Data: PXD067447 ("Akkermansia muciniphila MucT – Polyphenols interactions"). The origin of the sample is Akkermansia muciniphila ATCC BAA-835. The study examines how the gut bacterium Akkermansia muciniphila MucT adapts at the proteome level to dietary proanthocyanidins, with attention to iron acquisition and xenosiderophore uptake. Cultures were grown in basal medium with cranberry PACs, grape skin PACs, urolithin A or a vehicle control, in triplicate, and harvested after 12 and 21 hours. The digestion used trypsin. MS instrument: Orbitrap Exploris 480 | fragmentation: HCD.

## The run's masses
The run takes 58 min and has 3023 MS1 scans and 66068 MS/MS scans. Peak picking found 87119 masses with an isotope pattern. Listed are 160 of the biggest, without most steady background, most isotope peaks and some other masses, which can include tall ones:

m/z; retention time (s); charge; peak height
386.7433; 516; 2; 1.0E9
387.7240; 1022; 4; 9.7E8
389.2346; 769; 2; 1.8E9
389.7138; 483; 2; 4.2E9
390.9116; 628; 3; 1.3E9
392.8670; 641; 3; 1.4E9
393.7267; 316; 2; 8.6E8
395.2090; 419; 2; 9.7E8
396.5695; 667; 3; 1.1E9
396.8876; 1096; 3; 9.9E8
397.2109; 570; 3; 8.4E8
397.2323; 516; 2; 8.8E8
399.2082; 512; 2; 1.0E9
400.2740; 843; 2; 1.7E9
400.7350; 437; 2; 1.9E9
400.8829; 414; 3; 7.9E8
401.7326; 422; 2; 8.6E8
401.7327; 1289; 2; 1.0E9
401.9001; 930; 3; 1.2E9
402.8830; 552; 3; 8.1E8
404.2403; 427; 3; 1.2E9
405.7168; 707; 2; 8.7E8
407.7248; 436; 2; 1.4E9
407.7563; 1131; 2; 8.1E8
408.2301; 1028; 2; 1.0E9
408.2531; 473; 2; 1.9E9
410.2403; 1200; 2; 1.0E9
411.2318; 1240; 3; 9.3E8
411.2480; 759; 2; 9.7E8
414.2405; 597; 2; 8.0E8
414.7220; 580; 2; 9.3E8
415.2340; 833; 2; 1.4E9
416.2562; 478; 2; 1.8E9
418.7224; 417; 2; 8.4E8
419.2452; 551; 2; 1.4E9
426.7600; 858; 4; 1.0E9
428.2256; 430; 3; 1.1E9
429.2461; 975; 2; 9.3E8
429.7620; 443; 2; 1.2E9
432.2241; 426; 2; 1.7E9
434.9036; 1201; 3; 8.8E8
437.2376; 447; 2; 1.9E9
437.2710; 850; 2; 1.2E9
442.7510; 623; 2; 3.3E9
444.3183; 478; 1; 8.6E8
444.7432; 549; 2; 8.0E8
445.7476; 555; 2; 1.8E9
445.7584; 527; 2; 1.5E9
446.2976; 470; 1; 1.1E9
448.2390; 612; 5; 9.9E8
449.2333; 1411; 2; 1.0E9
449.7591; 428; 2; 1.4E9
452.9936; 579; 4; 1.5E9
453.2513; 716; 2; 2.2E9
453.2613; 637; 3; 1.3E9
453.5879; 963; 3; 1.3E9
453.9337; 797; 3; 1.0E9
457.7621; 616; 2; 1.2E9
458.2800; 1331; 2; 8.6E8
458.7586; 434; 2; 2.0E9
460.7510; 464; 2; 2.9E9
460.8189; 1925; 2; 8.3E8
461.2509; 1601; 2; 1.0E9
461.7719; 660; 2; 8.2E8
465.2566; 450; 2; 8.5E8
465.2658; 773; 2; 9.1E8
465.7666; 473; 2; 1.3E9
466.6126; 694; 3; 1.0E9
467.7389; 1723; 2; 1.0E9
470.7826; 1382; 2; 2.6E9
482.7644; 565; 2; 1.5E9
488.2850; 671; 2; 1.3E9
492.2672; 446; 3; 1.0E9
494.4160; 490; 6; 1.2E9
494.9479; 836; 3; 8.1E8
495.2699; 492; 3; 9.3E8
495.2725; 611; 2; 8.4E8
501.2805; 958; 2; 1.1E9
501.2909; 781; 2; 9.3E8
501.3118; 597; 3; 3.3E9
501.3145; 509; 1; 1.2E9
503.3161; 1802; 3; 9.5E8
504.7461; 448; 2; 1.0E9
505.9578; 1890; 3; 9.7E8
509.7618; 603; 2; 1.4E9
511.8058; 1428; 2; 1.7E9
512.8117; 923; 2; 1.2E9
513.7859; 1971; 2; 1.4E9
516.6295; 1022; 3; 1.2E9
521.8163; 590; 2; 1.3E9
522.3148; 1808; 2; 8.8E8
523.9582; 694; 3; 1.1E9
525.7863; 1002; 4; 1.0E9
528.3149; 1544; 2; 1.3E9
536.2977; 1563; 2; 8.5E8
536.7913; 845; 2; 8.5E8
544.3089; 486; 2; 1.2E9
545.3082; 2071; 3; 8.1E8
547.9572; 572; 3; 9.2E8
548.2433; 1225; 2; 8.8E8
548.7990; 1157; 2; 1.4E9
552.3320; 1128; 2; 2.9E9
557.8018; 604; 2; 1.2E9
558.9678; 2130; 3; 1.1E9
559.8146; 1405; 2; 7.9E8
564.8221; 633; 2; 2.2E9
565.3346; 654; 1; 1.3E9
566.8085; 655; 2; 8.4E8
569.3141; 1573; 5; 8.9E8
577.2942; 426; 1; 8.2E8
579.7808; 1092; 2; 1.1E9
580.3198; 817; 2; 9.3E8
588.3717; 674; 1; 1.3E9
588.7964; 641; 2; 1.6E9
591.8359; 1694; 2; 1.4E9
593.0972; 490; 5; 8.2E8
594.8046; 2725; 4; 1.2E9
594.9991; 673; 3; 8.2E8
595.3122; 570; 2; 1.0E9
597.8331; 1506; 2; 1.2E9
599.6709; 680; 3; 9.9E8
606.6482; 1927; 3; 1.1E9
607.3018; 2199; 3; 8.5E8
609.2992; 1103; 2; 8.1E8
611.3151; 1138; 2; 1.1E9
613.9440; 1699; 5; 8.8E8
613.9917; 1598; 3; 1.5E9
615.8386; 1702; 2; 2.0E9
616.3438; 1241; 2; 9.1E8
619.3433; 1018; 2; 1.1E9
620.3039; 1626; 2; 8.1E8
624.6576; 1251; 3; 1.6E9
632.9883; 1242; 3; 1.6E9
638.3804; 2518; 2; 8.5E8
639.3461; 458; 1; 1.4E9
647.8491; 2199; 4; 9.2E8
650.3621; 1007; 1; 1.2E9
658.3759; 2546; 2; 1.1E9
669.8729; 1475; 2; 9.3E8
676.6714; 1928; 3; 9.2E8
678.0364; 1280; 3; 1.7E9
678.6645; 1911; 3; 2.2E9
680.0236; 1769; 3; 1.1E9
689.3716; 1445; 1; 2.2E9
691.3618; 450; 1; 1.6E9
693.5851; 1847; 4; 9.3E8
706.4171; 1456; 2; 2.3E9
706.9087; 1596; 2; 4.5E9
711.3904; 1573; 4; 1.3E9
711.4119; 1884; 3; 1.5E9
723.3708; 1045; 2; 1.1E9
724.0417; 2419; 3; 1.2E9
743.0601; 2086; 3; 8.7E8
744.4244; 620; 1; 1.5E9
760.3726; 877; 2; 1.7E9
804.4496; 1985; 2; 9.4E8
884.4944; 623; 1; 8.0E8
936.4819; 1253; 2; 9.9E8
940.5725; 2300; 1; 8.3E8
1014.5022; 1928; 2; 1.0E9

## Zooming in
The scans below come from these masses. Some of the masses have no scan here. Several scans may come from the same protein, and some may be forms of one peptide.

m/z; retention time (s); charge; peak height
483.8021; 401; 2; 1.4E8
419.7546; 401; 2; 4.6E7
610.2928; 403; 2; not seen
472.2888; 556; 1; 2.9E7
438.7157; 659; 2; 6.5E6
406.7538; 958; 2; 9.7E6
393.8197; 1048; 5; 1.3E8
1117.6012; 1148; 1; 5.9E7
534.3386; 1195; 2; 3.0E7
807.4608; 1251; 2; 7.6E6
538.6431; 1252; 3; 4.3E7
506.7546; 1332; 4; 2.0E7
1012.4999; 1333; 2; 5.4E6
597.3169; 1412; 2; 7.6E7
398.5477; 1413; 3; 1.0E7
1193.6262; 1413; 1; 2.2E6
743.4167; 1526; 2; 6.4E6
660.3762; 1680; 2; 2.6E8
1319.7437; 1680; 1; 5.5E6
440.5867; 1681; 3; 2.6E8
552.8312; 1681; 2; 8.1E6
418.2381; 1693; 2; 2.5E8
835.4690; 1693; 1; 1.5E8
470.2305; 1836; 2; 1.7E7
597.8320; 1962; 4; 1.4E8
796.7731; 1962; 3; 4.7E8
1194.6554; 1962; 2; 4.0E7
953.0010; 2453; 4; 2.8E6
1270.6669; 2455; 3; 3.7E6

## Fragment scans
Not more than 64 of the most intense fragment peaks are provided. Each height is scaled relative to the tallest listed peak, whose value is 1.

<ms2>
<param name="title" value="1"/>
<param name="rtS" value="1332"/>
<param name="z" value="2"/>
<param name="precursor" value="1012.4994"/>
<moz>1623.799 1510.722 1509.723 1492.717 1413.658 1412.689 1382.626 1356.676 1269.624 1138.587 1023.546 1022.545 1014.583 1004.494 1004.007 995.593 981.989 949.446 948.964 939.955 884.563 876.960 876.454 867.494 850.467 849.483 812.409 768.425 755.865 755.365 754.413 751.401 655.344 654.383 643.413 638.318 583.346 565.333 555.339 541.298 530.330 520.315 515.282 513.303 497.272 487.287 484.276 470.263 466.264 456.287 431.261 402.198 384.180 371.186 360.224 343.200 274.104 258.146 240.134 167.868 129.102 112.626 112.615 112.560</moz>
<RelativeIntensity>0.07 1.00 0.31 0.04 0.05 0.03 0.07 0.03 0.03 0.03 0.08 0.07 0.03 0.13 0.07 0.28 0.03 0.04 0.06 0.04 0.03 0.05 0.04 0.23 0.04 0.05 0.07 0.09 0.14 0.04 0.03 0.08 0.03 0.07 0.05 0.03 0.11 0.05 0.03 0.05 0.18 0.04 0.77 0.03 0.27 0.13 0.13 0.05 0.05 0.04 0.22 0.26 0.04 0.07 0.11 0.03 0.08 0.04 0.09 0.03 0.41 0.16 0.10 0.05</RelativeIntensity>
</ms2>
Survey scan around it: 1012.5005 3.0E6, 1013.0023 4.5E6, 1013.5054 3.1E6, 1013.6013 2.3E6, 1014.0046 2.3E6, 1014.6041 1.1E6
Annotation: 520.315 y(4), 1022.545 y(8), 1509.723 y(13), 755.365 y(13) 2+, 274.104 b(3), 402.198 b(4), 515.282 b(5), 129.102 y(1)-H2O, 497.272 b(5)-H2O, 487.287 a(5), 1023.546 y(8) isotope
Proposed peptides: {"SGEKLPGSMDTMNRPYLK": 0.90}

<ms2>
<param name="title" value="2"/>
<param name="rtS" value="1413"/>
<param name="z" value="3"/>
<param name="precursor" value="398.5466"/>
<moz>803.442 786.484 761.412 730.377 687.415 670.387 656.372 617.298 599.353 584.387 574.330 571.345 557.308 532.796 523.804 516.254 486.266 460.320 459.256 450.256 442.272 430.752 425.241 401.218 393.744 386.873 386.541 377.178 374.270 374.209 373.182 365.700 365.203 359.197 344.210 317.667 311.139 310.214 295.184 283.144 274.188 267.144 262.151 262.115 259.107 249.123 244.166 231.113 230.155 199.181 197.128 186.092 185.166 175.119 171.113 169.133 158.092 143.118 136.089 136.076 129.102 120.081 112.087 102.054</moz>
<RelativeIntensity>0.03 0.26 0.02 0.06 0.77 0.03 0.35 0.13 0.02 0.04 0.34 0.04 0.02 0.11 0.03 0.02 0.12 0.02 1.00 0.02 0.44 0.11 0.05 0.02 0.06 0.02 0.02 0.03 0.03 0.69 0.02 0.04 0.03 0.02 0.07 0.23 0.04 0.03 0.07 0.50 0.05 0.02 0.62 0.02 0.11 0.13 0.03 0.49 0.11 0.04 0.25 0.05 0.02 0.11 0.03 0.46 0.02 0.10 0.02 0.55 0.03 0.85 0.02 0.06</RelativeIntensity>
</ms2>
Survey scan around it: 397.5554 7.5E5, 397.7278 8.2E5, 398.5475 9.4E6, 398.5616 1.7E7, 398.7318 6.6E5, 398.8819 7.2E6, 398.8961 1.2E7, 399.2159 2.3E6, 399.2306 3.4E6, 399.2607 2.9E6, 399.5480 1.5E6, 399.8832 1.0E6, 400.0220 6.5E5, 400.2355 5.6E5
Annotation: 175.119 y(1), 262.151 y(2), 377.178 y(3), 267.144 y(4) 2+, 317.667 y(5) 2+, 374.209 y(6) 2+, 430.752 y(7) 2+, 532.796 y(9) 2+, 158.092 y(1)-NH3, 516.254 y(4)-NH3, 617.298 y(5)-NH3, 365.203 y(6)-H2O 2+, 365.700 y(6)-NH3 2+, 450.256 y(8)-H2O 2+, 259.107 b(2)-H2O, 102.054 a(1), 249.123 a(2), 143.118 int GL-CO, 171.113 int GL, 373.182 int TRD, 486.266 int LTRD, 112.087 imm R-NH3, 120.081 imm F
Proposed peptides: {"EFGLLTRDSR": 0.99}

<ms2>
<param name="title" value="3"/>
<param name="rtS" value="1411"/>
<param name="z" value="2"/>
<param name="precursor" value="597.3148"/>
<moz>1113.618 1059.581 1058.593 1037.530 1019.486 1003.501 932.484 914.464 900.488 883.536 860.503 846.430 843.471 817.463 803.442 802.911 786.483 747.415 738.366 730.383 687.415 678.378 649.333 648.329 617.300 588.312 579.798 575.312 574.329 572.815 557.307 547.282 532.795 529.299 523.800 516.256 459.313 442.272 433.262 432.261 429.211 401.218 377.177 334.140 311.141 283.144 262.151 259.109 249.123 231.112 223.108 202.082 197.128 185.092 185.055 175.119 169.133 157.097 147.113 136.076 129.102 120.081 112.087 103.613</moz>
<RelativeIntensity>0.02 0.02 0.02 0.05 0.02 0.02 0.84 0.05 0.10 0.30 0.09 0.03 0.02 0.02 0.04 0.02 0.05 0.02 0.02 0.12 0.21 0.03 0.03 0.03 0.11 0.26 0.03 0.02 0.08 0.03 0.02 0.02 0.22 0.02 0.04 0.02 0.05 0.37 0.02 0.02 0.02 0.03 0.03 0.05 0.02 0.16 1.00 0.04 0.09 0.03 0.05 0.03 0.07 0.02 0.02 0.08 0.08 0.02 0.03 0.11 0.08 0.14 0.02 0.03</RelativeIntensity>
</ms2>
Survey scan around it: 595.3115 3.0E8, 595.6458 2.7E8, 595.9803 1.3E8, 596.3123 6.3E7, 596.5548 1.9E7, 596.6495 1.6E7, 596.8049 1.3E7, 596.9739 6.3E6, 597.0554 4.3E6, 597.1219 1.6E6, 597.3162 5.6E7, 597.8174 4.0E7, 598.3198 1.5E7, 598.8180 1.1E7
Same neutral mass as scan 2, in a different charge state and at about the same time. Shared peaks include that scan's y(1), y(2), y(3) and y(9) 2+.
Annotation: 175.119 y(1), 262.151 y(2), 377.177 y(3), 747.415 y(6), 860.503 y(7), 532.795 y(9) 2+, 334.140 b(3), 817.463 b(7), 932.484 b(8), 516.256 y(4)-NH3, 617.300 y(5)-NH3, 730.383 y(6)-NH3, 843.471 y(7)-NH3, 900.488 y(8)-NH3, 259.109 b(2)-H2O, 429.211 b(4)-H2O, 914.464 b(8)-H2O, 249.123 a(2), 588.312 prec-H2O 2+, 112.087 imm R-NH3, 120.081 imm F
Proposed peptides: {"EFGLLTRDSR": 0.90}
Apparently also in the isolation window: FYPVIDGKVR [z=2] - 311.141 b(2), 574.329 y(5), 687.415 y(6), 786.483 y(7), 883.536 y(8)

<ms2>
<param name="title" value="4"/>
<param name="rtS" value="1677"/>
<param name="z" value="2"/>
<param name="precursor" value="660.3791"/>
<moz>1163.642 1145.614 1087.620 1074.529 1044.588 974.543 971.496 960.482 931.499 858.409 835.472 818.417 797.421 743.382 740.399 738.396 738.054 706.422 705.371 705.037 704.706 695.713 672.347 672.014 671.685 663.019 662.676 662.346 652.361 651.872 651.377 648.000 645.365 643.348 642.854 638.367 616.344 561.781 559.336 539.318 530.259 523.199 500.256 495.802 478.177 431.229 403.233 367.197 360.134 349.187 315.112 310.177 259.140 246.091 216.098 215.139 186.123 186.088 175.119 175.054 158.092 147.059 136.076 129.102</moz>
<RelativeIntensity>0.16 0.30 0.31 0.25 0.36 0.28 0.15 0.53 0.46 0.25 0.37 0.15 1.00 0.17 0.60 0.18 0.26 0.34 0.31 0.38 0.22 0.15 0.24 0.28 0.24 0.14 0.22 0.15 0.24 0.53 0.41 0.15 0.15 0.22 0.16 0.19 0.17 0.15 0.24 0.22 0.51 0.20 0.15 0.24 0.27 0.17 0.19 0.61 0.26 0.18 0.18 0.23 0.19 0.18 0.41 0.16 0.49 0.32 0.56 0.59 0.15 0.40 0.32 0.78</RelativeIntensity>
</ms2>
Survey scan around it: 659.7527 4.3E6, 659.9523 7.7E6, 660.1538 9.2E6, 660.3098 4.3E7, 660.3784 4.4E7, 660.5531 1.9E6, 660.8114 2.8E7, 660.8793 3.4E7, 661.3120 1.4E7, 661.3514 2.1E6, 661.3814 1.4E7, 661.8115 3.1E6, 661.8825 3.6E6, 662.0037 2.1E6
Annotation: 175.119 y(1), 706.422 y(6), 835.472 y(7), 216.098 b(2), 818.417 b(7), 931.499 b(8), 1044.588 b(9), 1145.614 b(10), 158.092 y(1)-NH3, 259.140 y(2)-NH3, 974.543 y(8)-NH3, 1087.620 y(9)-NH3, 743.382 b(6)-H2O, 651.377 prec-H2O 2+, 651.872 prec-NH3 2+
Proposed peptides: {"SQLREFGLLTR": 0.99}
Apparently also in the isolation window: ACANYGPLYGKY [z=2] - 175.054 b(2), 246.091 b(3), 310.177 y(2), 360.134 b(4), 367.197 y(3), 523.199 b(5), 530.259 y(4), 643.348 y(5), 740.399 y(6), 797.421 y(7), 960.482 y(8), 1074.529 y(9)

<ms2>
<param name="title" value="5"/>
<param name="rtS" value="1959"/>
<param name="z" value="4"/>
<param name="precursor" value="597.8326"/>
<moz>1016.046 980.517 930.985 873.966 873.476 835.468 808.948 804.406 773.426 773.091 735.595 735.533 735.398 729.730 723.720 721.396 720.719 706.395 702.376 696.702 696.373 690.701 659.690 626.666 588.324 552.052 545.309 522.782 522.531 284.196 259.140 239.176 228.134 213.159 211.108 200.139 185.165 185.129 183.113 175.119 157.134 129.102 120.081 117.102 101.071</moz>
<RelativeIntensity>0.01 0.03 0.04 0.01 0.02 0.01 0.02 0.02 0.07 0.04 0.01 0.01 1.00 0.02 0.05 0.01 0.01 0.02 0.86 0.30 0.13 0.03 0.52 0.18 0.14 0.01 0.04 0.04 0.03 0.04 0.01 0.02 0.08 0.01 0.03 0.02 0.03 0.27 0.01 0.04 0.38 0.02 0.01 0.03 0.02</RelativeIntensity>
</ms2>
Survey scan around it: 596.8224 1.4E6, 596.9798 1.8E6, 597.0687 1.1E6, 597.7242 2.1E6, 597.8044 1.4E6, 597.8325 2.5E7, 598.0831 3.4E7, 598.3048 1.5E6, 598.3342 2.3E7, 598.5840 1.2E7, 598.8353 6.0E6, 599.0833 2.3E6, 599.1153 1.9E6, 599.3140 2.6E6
Annotation: 175.119 y(1), 835.468 y(7), 545.309 y(14) 3+, 588.324 y(15) 3+, 626.666 y(16) 3+, 659.690 y(17) 3+, 702.376 y(18) 3+, 735.398 y(19) 3+, 773.091 y(20) 3+, 185.129 b(2), 284.196 b(3), 259.140 y(2)-NH3, 773.426 y(13)-NH3 2+, 808.948 y(14)-NH3 2+, 873.476 y(15)-NH3 2+, 930.985 y(16)-NH3 2+, 980.517 y(17)-NH3 2+, 157.134 a(2), 185.165 int LV-CO, 200.139 int VQ-CO, 213.159 int LV, 228.134 int VQ, 101.071 imm Q, 120.081 imm F
Proposed peptides: {"ALVQVDEASRSQLREFGLLTR": 0.90}

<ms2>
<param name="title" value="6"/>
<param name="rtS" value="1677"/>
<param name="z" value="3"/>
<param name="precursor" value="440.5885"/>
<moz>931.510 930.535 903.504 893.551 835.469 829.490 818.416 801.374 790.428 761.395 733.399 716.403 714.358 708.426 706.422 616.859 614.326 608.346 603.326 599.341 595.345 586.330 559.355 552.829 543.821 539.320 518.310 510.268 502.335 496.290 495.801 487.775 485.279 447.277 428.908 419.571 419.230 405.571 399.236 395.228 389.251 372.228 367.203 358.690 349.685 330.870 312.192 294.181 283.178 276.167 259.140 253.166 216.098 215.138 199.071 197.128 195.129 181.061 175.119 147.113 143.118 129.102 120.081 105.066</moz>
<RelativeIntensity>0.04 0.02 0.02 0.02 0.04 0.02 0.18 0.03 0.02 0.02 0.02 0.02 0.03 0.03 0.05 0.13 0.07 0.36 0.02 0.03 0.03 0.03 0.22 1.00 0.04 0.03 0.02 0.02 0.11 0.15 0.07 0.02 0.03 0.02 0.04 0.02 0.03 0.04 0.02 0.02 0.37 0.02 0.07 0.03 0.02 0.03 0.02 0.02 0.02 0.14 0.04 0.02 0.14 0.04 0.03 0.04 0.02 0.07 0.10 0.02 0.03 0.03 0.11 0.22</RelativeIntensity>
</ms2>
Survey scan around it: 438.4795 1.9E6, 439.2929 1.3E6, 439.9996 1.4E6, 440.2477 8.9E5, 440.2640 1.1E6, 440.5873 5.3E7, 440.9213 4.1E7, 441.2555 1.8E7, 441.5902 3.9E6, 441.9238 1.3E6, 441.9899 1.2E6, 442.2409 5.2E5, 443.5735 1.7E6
Same neutral mass as scan 4, in a different charge state and at about the same time. Shared peaks include scan 4's b(2), b(7), y(1), y(6) and y(7).
Annotation: 175.119 y(1), 276.167 y(2), 389.251 y(3), 195.129 y(3) 2+, 502.335 y(4), 559.355 y(5), 706.422 y(6), 835.469 y(7), 496.290 y(8) 2+, 552.829 y(9) 2+, 616.859 y(10) 2+, 216.098 b(2), 485.279 b(4), 614.326 b(5), 761.395 b(6), 818.416 b(7), 259.140 y(2)-NH3, 372.228 y(3)-NH3, 487.775 y(8)-NH3 2+, 543.821 y(9)-H2O 2+, 608.346 y(10)-NH3 2+, 199.071 b(2)-NH3, 586.330 a(5), 733.399 a(6), 197.128 int LT-H2O, 215.138 int LT, 399.236 int LRE, 120.081 imm F
Proposed peptides: {"SQLREFGLLTR": 0.99}

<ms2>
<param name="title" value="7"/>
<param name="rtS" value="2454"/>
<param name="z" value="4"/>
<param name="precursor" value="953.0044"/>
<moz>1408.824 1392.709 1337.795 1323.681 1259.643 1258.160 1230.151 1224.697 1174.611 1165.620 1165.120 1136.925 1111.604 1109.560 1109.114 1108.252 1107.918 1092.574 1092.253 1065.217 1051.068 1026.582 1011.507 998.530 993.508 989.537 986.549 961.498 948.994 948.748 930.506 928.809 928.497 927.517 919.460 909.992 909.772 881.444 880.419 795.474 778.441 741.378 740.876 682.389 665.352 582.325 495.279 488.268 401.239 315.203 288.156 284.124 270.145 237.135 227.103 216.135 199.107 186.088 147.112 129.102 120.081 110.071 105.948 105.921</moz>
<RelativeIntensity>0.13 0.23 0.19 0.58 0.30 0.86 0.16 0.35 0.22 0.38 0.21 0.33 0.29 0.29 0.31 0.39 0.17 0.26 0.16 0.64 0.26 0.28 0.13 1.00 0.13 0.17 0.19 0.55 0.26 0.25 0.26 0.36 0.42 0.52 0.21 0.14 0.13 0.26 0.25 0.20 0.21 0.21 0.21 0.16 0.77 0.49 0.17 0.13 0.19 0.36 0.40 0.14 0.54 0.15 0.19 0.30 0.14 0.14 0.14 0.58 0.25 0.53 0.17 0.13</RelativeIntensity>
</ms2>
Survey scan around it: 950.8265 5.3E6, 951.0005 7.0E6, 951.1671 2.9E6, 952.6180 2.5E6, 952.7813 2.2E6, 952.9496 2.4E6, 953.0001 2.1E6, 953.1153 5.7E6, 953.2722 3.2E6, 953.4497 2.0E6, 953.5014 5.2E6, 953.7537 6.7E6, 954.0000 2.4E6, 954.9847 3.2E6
Annotation: 989.537 y(8), 495.279 y(8) 2+, 986.549 y(17) 2+, 1051.068 y(18) 2+, 1165.120 y(20) 2+, 1258.160 y(22) 2+, 1323.681 y(23) 2+, 961.498 y(25) 3+, 1065.217 y(28) 3+, 1107.918 y(29) 3+, 288.156 b(3), 401.239 b(4), 488.268 b(5), 927.517 b(9), 1026.582 b(10), 582.325 b(11) 2+, 740.876 b(14) 2+, 919.460 b(17) 2+, 1136.925 b(31) 3+, 1174.611 b(32) 3+, 270.145 b(3)-H2O, 795.474 b(8)-NH3, 948.748 prec-NH3 4+, 199.107 int PE-CO, 216.135 int SK, 227.103 int PE, 237.135 int VH, 110.071 imm H, 120.081 imm F, 741.378 b(14) 2+ isotope, 948.994 prec-NH3 4+ isotope, 1108.252 y(29) 3+ isotope, 1165.620 y(20) 2+ isotope
Proposed peptides: {"SSILSKPVDVHMGELDELSSSRPLEIPEQFSIIR": 0.90}

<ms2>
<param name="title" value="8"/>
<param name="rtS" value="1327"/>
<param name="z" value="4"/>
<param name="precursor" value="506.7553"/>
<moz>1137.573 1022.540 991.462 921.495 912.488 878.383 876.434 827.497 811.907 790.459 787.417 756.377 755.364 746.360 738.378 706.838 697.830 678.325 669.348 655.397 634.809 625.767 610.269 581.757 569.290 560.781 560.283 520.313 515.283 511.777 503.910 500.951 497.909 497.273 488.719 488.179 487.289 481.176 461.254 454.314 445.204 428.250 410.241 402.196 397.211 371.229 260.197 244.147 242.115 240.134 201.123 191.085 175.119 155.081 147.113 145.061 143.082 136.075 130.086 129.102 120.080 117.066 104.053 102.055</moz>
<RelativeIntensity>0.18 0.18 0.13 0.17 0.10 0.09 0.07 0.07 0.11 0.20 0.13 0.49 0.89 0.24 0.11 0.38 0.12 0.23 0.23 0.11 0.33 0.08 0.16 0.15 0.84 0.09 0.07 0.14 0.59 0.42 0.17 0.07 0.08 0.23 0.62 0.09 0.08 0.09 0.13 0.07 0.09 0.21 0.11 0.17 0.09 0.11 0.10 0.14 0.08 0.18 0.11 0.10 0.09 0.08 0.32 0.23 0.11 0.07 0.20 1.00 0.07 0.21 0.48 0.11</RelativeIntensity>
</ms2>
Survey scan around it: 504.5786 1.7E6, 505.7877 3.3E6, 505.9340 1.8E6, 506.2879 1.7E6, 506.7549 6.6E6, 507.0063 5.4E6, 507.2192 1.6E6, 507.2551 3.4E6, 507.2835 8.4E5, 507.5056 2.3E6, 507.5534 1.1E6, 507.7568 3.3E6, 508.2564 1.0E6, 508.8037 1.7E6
The same neutral mass as scan 1, in a different charge state and at about the same time. The peaks in common include that scan's b(4), b(5), y(4), y(8) and y(13) 2+.
Annotation: 147.113 y(1), 260.197 y(2), 520.313 y(4), 790.459 y(6), 921.495 y(7), 461.254 y(7) 2+, 1022.540 y(8), 511.777 y(8) 2+, 1137.573 y(9), 569.290 y(9) 2+, 634.809 y(10) 2+, 678.325 y(11) 2+, 706.838 y(12) 2+, 755.364 y(13) 2+, 503.910 y(13) 3+, 811.907 y(14) 2+, 145.061 b(2), 402.196 b(4), 515.283 b(5), 129.102 y(1)-H2O, 130.086 y(1)-NH3, 560.283 y(9)-H2O 2+, 560.781 y(9)-NH3 2+, 697.830 y(12)-H2O 2+, 746.360 y(13)-H2O 2+, 497.273 b(5)-H2O, 738.378 b(8)-H2O, 117.066 a(2), 487.289 a(5), 155.081 int PG, 242.115 int PGS, 371.229 int EKL, 428.250 int GEKL, 488.179 int PGSMD, 102.055 imm E, 104.053 imm M, 136.075 imm Y
Proposed peptides: {"SGEKLPGSMDTMNRPYLK": 0.99}

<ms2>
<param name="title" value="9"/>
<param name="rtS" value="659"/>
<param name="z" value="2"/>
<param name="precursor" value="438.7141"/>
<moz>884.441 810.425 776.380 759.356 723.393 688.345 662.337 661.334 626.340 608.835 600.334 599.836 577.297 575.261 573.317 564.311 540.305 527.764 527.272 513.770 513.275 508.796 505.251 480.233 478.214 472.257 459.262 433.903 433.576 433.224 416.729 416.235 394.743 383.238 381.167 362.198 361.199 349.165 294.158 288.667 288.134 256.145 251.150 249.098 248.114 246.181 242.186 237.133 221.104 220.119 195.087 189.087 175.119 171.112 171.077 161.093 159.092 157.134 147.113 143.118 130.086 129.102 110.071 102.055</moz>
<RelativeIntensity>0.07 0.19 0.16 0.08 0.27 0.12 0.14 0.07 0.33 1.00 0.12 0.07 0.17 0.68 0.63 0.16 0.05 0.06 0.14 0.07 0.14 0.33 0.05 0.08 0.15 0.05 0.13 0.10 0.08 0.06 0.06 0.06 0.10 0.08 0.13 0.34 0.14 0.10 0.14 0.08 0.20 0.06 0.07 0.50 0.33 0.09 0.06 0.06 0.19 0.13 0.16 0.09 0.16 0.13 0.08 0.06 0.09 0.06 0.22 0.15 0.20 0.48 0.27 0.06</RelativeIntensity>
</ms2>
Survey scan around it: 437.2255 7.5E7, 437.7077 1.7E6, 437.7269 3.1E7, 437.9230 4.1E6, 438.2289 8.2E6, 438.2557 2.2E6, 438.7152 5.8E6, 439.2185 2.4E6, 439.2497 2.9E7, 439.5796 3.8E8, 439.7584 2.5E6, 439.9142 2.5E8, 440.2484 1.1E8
Annotation: 175.119 y(1), 349.165 y(2), 575.261 y(4), 288.134 y(4) 2+, 688.345 y(5), 189.087 b(2), 171.077 b(2)-H2O, 161.093 a(2), 102.055 imm E
Proposed peptides: {"STLPEC(+71.04)R": 0.90}

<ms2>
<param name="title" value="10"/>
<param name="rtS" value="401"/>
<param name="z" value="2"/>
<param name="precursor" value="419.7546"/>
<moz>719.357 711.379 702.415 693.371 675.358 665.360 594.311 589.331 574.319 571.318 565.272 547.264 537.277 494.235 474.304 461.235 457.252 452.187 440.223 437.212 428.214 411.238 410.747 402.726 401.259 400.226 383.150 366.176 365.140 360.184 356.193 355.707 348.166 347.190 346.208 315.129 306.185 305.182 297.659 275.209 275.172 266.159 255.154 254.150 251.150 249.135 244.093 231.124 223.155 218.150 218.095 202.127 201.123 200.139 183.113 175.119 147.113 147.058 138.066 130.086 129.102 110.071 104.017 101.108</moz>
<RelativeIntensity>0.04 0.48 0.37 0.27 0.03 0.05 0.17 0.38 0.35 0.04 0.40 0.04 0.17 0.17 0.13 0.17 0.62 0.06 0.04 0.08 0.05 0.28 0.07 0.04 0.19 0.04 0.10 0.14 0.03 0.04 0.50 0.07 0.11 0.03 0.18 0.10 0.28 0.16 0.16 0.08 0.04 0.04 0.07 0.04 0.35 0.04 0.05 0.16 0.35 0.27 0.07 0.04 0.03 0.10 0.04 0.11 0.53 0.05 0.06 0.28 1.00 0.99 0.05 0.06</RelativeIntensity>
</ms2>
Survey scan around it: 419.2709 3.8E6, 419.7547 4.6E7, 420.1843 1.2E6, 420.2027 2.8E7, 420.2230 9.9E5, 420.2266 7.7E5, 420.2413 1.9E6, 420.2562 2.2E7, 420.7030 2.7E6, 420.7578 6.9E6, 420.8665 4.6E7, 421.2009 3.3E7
Annotation: no ion series assigned
Proposed peptides: unidentified

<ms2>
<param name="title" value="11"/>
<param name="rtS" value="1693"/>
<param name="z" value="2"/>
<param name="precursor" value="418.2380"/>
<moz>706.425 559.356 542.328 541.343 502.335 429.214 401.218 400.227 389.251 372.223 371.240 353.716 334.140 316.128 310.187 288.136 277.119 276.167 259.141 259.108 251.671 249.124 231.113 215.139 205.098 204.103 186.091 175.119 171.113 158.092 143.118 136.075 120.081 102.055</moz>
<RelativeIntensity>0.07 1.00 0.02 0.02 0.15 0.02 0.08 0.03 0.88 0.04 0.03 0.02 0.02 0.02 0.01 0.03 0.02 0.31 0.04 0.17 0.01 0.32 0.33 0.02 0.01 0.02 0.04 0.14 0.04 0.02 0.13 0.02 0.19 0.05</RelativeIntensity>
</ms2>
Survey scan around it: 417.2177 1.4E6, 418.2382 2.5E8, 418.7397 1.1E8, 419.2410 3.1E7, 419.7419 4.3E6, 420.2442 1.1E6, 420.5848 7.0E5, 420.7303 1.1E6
Compared with scan 3, this peptide measures about 358.15 Da lighter. The peaks in common include that scan's b(3) and y(1). Moved by the same mass, divided by the ion's charge: that scan's y(6) to 389.251 (y(3) here), y(9) 2+ to 353.716 (y(6) 2+ here).
Annotation: 175.119 y(1), 276.167 y(2), 389.251 y(3), 502.335 y(4), 251.671 y(4) 2+, 559.356 y(5), 706.425 y(6), 353.716 y(6) 2+, 277.119 b(2), 334.140 b(3), 158.092 y(1)-NH3, 259.141 y(2)-NH3, 371.240 y(3)-H2O, 372.223 y(3)-NH3, 541.343 y(5)-H2O, 542.328 y(5)-NH3, 259.108 b(2)-H2O, 316.128 b(3)-H2O, 429.214 b(4)-H2O, 102.055 a(1), 249.124 a(2), 143.118 int GL-CO, 171.113 int GL, 205.098 int FG, 215.139 int LT, 120.081 imm F
Proposed peptides: {"EFGLLTR": 0.99}

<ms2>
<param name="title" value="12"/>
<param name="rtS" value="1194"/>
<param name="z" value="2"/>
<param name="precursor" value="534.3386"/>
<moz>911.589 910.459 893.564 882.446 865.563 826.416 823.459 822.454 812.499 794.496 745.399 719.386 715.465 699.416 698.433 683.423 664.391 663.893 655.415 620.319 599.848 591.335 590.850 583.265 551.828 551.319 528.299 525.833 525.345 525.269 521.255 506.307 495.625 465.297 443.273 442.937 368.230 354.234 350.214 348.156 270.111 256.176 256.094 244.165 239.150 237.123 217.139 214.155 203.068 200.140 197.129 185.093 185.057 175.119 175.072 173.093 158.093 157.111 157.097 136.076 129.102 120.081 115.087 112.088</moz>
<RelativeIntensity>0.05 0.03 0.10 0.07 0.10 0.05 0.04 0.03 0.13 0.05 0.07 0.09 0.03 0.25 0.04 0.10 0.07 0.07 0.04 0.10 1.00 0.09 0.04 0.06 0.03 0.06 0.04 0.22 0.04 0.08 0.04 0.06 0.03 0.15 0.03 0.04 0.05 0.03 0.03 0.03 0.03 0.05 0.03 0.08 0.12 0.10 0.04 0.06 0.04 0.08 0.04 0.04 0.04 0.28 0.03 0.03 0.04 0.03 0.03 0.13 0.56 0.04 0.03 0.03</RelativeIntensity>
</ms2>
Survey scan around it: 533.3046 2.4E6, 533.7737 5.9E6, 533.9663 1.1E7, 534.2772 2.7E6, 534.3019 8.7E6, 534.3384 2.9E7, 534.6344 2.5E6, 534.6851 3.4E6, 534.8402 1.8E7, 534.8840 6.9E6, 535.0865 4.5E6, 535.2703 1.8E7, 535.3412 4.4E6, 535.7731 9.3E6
Annotation: 175.119 y(1), 699.416 y(6), 350.214 y(6) 2+, 812.499 y(7), 256.176 b(2), 354.234 b(6) 2+, 794.496 b(7), 893.564 b(8), 158.093 y(1)-NH3, 239.150 b(2)-NH3, 865.563 a(8), 525.833 prec-NH3 2+, 112.088 imm R-NH3
Proposed peptides: {"VRIPLQSVR": 0.98}

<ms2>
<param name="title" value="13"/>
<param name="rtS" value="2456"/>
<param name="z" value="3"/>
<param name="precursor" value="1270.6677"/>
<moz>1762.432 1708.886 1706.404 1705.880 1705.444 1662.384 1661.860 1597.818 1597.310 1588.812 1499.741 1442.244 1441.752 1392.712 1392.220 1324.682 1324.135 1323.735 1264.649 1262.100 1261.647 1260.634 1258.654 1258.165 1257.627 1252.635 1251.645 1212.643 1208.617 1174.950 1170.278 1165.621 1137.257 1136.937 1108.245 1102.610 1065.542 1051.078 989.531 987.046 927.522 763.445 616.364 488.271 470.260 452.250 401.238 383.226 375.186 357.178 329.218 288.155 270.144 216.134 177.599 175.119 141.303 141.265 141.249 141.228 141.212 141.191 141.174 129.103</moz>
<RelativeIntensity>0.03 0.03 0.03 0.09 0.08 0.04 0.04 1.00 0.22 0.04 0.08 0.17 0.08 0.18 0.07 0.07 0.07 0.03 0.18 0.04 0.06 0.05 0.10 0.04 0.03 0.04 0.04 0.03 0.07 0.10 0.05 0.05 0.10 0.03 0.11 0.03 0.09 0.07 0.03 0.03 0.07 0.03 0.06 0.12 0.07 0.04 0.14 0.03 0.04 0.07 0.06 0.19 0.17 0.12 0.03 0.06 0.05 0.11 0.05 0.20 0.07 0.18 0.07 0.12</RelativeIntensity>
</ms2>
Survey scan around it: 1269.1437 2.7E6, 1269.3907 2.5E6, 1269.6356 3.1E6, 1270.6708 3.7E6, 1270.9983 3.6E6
Annotation: no ion series assigned
Proposed peptides: unidentified

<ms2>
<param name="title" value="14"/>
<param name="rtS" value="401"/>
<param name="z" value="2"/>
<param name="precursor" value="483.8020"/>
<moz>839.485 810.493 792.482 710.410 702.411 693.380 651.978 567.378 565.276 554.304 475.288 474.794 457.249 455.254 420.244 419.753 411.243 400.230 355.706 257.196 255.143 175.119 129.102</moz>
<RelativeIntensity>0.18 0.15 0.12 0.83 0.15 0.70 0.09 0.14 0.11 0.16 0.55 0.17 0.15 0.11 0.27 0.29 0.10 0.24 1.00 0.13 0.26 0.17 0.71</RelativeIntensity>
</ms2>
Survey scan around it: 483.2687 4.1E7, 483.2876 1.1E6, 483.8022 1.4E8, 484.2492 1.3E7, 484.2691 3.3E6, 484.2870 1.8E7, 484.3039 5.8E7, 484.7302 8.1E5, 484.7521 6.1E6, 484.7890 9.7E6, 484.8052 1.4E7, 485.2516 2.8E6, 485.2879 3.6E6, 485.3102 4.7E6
Annotation: 175.119 y(1), 400.230 y(4), 710.410 y(7), 355.706 y(7) 2+, 419.753 y(8) 2+, 257.196 b(2), 567.378 b(5), 792.482 b(8), 693.380 y(7)-NH3, 411.243 y(8)-NH3 2+, 474.794 prec-H2O 2+, 475.288 prec-NH3 2+
Proposed peptides: {"KKPGRPGAR": 0.99}

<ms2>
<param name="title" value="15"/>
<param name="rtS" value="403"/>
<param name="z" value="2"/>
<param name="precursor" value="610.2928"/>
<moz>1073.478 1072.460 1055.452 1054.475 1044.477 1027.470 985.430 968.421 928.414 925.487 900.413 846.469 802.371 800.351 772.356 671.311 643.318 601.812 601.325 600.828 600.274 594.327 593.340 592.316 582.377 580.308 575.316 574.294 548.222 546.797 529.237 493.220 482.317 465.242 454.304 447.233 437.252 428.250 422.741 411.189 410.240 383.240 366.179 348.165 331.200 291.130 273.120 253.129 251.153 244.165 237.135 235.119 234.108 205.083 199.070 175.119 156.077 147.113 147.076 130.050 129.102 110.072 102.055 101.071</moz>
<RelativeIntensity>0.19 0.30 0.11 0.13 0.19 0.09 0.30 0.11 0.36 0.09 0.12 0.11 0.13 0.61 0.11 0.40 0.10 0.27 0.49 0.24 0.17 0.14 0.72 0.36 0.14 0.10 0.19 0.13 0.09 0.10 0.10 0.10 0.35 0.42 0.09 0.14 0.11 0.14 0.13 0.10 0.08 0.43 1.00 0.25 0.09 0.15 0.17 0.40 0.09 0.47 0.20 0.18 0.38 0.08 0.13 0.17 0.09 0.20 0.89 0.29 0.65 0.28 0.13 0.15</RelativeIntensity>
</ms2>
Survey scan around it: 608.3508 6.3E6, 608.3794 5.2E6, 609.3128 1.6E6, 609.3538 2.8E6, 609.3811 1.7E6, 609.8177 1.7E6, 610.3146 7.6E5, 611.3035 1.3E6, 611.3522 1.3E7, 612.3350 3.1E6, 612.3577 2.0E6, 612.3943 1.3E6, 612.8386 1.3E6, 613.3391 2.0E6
Annotation: no ion series assigned
Proposed peptides: unassigned

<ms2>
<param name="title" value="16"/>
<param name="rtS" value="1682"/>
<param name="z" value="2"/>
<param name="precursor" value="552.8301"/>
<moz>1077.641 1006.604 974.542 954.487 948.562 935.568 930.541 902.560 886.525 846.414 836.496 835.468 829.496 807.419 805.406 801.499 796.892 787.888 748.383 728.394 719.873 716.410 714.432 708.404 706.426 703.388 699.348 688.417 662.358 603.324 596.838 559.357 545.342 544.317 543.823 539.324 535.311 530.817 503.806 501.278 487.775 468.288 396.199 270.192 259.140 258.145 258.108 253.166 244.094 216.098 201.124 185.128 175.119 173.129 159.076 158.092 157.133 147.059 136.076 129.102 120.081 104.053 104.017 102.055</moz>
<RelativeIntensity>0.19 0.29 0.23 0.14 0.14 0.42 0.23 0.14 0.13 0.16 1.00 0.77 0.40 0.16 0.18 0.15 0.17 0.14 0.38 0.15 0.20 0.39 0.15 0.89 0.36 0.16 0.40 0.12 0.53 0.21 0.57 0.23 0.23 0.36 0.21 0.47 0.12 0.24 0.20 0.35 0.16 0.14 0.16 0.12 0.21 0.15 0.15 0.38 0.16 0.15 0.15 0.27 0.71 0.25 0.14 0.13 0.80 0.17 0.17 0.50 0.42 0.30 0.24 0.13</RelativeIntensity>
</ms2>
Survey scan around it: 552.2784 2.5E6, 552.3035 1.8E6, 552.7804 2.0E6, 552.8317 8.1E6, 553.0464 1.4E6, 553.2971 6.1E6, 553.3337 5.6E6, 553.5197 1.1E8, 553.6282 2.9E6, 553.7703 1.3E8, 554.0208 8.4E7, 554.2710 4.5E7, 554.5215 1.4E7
Relative to scan 4, this peptide measures about 215.10 Da lighter. The two peak together, so the shorter may have broken off the longer in the ion source. The peaks in common include that scan's y(1), y(6) and y(7). Moved by the same mass: that scan's b(7) to 603.324 (b(5) here), b(8) to 716.410 (b(6) here), b(9) to 829.496 (b(7) here).
Annotation: 175.119 y(1), 559.357 y(5), 706.426 y(6), 835.468 y(7), 270.192 b(2), 603.324 b(5), 716.410 b(6), 829.496 b(7), 930.541 b(8), 158.092 y(1)-NH3, 259.140 y(2)-NH3, 688.417 y(6)-H2O, 974.542 y(8)-NH3, 487.775 y(8)-NH3 2+, 253.166 b(2)-NH3, 801.499 a(7), 543.823 prec-H2O 2+, 544.317 prec-NH3 2+, 102.055 imm E, 120.081 imm F
Proposed peptides: {"LREFGLLTR": 0.99}

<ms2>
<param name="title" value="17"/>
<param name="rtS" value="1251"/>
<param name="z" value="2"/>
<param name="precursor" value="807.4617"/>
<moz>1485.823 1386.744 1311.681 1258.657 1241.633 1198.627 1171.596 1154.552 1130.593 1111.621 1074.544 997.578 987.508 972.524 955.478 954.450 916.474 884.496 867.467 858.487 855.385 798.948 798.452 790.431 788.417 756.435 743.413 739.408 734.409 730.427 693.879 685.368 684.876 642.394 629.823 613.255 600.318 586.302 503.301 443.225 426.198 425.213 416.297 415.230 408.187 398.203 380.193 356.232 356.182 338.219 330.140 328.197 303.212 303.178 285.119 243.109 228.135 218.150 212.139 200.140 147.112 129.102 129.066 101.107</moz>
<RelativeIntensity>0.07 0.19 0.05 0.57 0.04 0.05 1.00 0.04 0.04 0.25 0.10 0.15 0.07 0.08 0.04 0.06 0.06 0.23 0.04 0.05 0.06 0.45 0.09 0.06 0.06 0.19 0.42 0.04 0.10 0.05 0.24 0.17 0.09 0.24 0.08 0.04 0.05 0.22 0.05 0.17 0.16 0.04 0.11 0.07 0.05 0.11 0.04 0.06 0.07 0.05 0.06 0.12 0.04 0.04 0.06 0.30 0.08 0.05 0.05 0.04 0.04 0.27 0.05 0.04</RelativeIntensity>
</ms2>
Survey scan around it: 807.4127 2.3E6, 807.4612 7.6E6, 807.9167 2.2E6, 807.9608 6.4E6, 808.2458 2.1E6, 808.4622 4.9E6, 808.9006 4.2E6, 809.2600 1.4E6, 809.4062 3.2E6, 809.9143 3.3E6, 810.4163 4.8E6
Annotation: 147.112 y(1), 303.212 y(2), 416.297 y(3), 642.394 y(5), 756.435 y(6), 884.496 y(7), 997.578 y(8), 1111.621 y(9), 1386.744 y(11), 693.879 y(11) 2+, 1485.823 y(12), 743.413 y(12) 2+, 356.232 b(3), 503.301 b(4), 730.427 b(6), 858.487 b(7), 972.524 b(8), 1198.627 b(10), 734.409 b(12) 2+, 129.102 y(1)-H2O, 739.408 y(6)-NH3, 867.467 y(7)-NH3, 684.876 y(11)-H2O 2+, 685.368 y(11)-NH3 2+, 338.219 b(3)-H2O, 600.318 b(5)-NH3, 101.107 a(1), 798.452 prec-H2O 2+, 798.948 prec-NH3 2+, 200.140 int VQ-CO, 228.135 int VQ
Proposed peptides: {"KVQFNLQNPELRK": 0.99}
Apparently also in the isolation window: GANLSPSAQNDLEVAK [z=2] - 129.066 b(2), 218.150 y(2), 243.109 b(3), 443.225 b(5), 788.417 y(7), 916.474 y(8), 987.508 y(9), 1074.544 y(10), 1171.596 y(11)

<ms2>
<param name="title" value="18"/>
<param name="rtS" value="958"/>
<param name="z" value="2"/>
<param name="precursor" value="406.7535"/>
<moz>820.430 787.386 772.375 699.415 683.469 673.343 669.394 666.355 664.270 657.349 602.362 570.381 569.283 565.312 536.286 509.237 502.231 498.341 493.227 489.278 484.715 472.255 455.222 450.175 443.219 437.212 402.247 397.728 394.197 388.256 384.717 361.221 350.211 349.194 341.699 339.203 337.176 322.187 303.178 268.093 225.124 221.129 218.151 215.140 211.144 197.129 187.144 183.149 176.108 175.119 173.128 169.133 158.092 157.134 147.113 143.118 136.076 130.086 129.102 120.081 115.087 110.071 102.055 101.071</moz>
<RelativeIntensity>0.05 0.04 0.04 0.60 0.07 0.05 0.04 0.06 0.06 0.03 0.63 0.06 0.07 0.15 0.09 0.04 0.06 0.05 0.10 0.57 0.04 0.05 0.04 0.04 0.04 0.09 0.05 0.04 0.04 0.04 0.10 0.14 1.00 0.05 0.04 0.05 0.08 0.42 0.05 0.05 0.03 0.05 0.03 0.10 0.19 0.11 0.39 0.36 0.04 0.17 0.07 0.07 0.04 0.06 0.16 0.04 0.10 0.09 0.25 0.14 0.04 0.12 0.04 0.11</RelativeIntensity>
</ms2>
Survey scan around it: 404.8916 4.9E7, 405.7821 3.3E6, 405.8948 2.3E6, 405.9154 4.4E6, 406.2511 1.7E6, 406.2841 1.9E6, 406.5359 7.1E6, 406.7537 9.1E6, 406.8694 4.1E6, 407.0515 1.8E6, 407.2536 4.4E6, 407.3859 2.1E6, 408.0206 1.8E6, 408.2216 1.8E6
Against scan 12, the neutral mass is about 255.17 Da lighter. The peaks in common include that scan's y(1), y(6) and y(6) 2+.
Annotation: 175.119 y(1), 361.221 y(3), 489.278 y(4), 602.362 y(5), 699.415 y(6), 350.211 y(6) 2+, 211.144 b(2), 158.092 y(1)-NH3, 472.255 y(4)-NH3, 341.699 y(6)-NH3 2+, 183.149 a(2), 339.203 int PLQ, 101.071 imm Q
Proposed peptides: {"IPLQSVR": 0.90}
Apparently also in the isolation window: TLESNHVDFR [z=3] - 215.140 b(2), 322.187 y(2), 437.212 y(3), 536.286 y(4), 673.343 y(5), 787.386 y(6)

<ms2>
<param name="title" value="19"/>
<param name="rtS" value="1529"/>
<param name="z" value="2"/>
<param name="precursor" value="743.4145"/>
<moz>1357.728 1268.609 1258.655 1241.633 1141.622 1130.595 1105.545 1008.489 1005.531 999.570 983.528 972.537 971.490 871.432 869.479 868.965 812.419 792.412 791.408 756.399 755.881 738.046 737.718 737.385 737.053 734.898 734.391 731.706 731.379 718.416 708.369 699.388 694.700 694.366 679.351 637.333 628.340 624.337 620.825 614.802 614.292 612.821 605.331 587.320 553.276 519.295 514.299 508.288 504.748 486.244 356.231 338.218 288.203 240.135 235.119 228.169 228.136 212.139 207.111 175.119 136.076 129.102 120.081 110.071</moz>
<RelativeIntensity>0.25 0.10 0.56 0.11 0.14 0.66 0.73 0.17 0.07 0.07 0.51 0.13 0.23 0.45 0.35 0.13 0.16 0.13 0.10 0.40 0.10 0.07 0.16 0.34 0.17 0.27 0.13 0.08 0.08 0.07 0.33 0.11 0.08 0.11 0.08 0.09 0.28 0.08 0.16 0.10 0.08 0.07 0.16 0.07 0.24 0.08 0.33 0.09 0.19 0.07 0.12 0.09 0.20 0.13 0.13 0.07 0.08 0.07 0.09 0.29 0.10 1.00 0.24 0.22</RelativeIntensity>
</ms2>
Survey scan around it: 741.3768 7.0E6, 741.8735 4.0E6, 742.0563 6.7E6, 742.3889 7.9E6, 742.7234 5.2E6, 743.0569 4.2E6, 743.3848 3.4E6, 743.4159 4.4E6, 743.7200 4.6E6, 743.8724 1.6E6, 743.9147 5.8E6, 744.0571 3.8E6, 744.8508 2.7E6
Against scan 17, the neutral mass is about 128.09 Da lighter. Recurring here: scan 17's b(3) and b(8). Moved by the same mass: scan 17's y(2) to 175.119 (y(1) here), y(3) to 288.203 (y(2) here), y(5) to 514.299 (y(4) here), y(6) to 628.340 (y(5) here), y(7) to 756.399 (y(6) here).
Annotation: 175.119 y(1), 288.203 y(2), 514.299 y(4), 628.340 y(5), 756.399 y(6), 869.479 y(7), 983.528 y(8), 1130.595 y(9), 1258.655 y(10), 1357.728 y(11), 228.169 b(2), 356.231 b(3), 972.537 b(8), 1241.633 y(10)-NH3, 620.825 y(10)-H2O 2+, 338.218 b(3)-H2O, 734.898 prec-NH3 2+, 120.081 imm F
Proposed peptides: {"KVQFNLQNPELR": 0.99}

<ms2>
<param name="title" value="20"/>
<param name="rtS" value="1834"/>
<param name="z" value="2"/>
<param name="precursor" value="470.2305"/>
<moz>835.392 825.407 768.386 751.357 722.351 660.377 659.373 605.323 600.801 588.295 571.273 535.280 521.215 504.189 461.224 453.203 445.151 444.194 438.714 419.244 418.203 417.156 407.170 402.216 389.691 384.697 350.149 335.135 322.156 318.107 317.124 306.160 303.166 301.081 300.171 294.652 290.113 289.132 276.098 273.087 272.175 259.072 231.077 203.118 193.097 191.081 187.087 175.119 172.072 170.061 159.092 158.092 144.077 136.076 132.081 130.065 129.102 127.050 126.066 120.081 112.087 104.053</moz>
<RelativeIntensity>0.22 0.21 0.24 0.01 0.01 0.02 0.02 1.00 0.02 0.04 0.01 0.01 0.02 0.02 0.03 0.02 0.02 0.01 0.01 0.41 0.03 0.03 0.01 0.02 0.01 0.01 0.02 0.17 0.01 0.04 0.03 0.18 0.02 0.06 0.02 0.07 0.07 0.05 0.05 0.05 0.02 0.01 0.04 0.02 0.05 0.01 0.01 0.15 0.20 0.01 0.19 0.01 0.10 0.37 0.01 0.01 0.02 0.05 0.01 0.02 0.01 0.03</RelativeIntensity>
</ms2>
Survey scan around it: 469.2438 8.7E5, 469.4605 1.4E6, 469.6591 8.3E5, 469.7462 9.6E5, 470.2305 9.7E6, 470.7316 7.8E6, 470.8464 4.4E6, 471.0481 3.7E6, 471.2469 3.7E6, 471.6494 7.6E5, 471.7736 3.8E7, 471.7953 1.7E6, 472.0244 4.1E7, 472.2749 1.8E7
Annotation: 175.119 y(1), 306.160 y(2), 419.244 y(3), 605.323 y(4), 303.166 y(4) 2+, 768.386 y(5), 384.697 y(5) 2+, 825.407 y(6), 172.072 b(2), 335.135 b(3), 521.215 b(4), 158.092 y(1)-NH3, 289.132 y(2)-NH3, 402.216 y(3)-NH3, 588.295 y(4)-NH3, 294.652 y(4)-NH3 2+, 751.357 y(5)-NH3, 317.124 b(3)-H2O, 318.107 b(3)-NH3, 504.189 b(4)-NH3, 144.077 a(2), 461.224 prec-H2O 2+, 272.175 int WL-CO, 300.171 int WL, 322.156 int YW-CO, 350.149 int YW, 407.170 int GYW, 104.053 imm M, 112.087 imm R-NH3, 136.076 imm Y, 159.092 imm W
Proposed peptides: {"NGYWLMR": 0.65, "NGYWIMR": 0.30}

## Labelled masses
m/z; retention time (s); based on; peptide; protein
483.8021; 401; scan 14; KKPGRPGAR; rpsI
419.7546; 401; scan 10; unlabelled; -
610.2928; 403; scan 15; unlabelled; -
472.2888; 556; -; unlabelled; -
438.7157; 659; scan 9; STLPEC(+71.04)R; LamG domain-containing protein (B2UNT4)
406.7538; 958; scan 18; IPLQSVR; LamG domain-containing protein (B2UNT4)
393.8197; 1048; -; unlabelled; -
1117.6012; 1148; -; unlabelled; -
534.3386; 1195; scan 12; VRIPLQSVR; LamG domain-containing protein (B2UNT4)
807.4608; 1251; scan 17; KVQFNLQNPELRK; LamG domain-containing protein (B2UNT4)
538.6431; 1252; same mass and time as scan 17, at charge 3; KVQFNLQNPELRK; LamG domain-containing protein (B2UNT4)
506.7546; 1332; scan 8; SGEKLPGSMDTMNRPYLK; LamG domain-containing protein (B2UNT4)
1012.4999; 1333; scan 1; SGEKLPGSMDTMNRPYLK; LamG domain-containing protein (B2UNT4)
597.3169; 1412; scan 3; EFGLLTRDSR; rpsI
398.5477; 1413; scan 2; EFGLLTRDSR; rpsI
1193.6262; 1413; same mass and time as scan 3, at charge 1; EFGLLTRDSR; rpsI
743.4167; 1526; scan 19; KVQFNLQNPELR; LamG domain-containing protein (B2UNT4)
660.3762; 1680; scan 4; SQLREFGLLTR; rpsI
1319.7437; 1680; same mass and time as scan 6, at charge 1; SQLREFGLLTR; rpsI
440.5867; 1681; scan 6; SQLREFGLLTR; rpsI
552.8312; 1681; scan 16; LREFGLLTR; rpsI
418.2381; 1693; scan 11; EFGLLTR; rpsI
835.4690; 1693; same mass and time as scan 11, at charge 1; EFGLLTR; rpsI
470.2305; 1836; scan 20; NGYWLMR (I or L uncertain); LamG domain-containing protein (B2UNT4)
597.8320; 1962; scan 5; ALVQVDEASRSQLREFGLLTR; rpsI
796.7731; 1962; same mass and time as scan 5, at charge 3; ALVQVDEASRSQLREFGLLTR; rpsI
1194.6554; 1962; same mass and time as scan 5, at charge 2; ALVQVDEASRSQLREFGLLTR; rpsI
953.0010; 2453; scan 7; SSILSKPVDVHMGELDELSSSRPLEIPEQFSIIR; LamG domain-containing protein (B2UNT4)
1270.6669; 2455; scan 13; unlabelled; -

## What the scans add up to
- Scans 1, 7, 8, 9, 12, 17, 18, 19 and 20: 8 peptides of LamG domain-containing protein (Amuc_1989, B2UNT4). These scans cover residues 33-50, 53-86, 150-163 and 445-466 of its 475 residues.
- Scans 2, 3, 4, 5, 6, 11, 14 and 16: 6 peptides of Small ribosomal subunit protein uS9 (rpsI, B2URH5). These scans cover residues 87-110 and 115-123 of its 131 residues.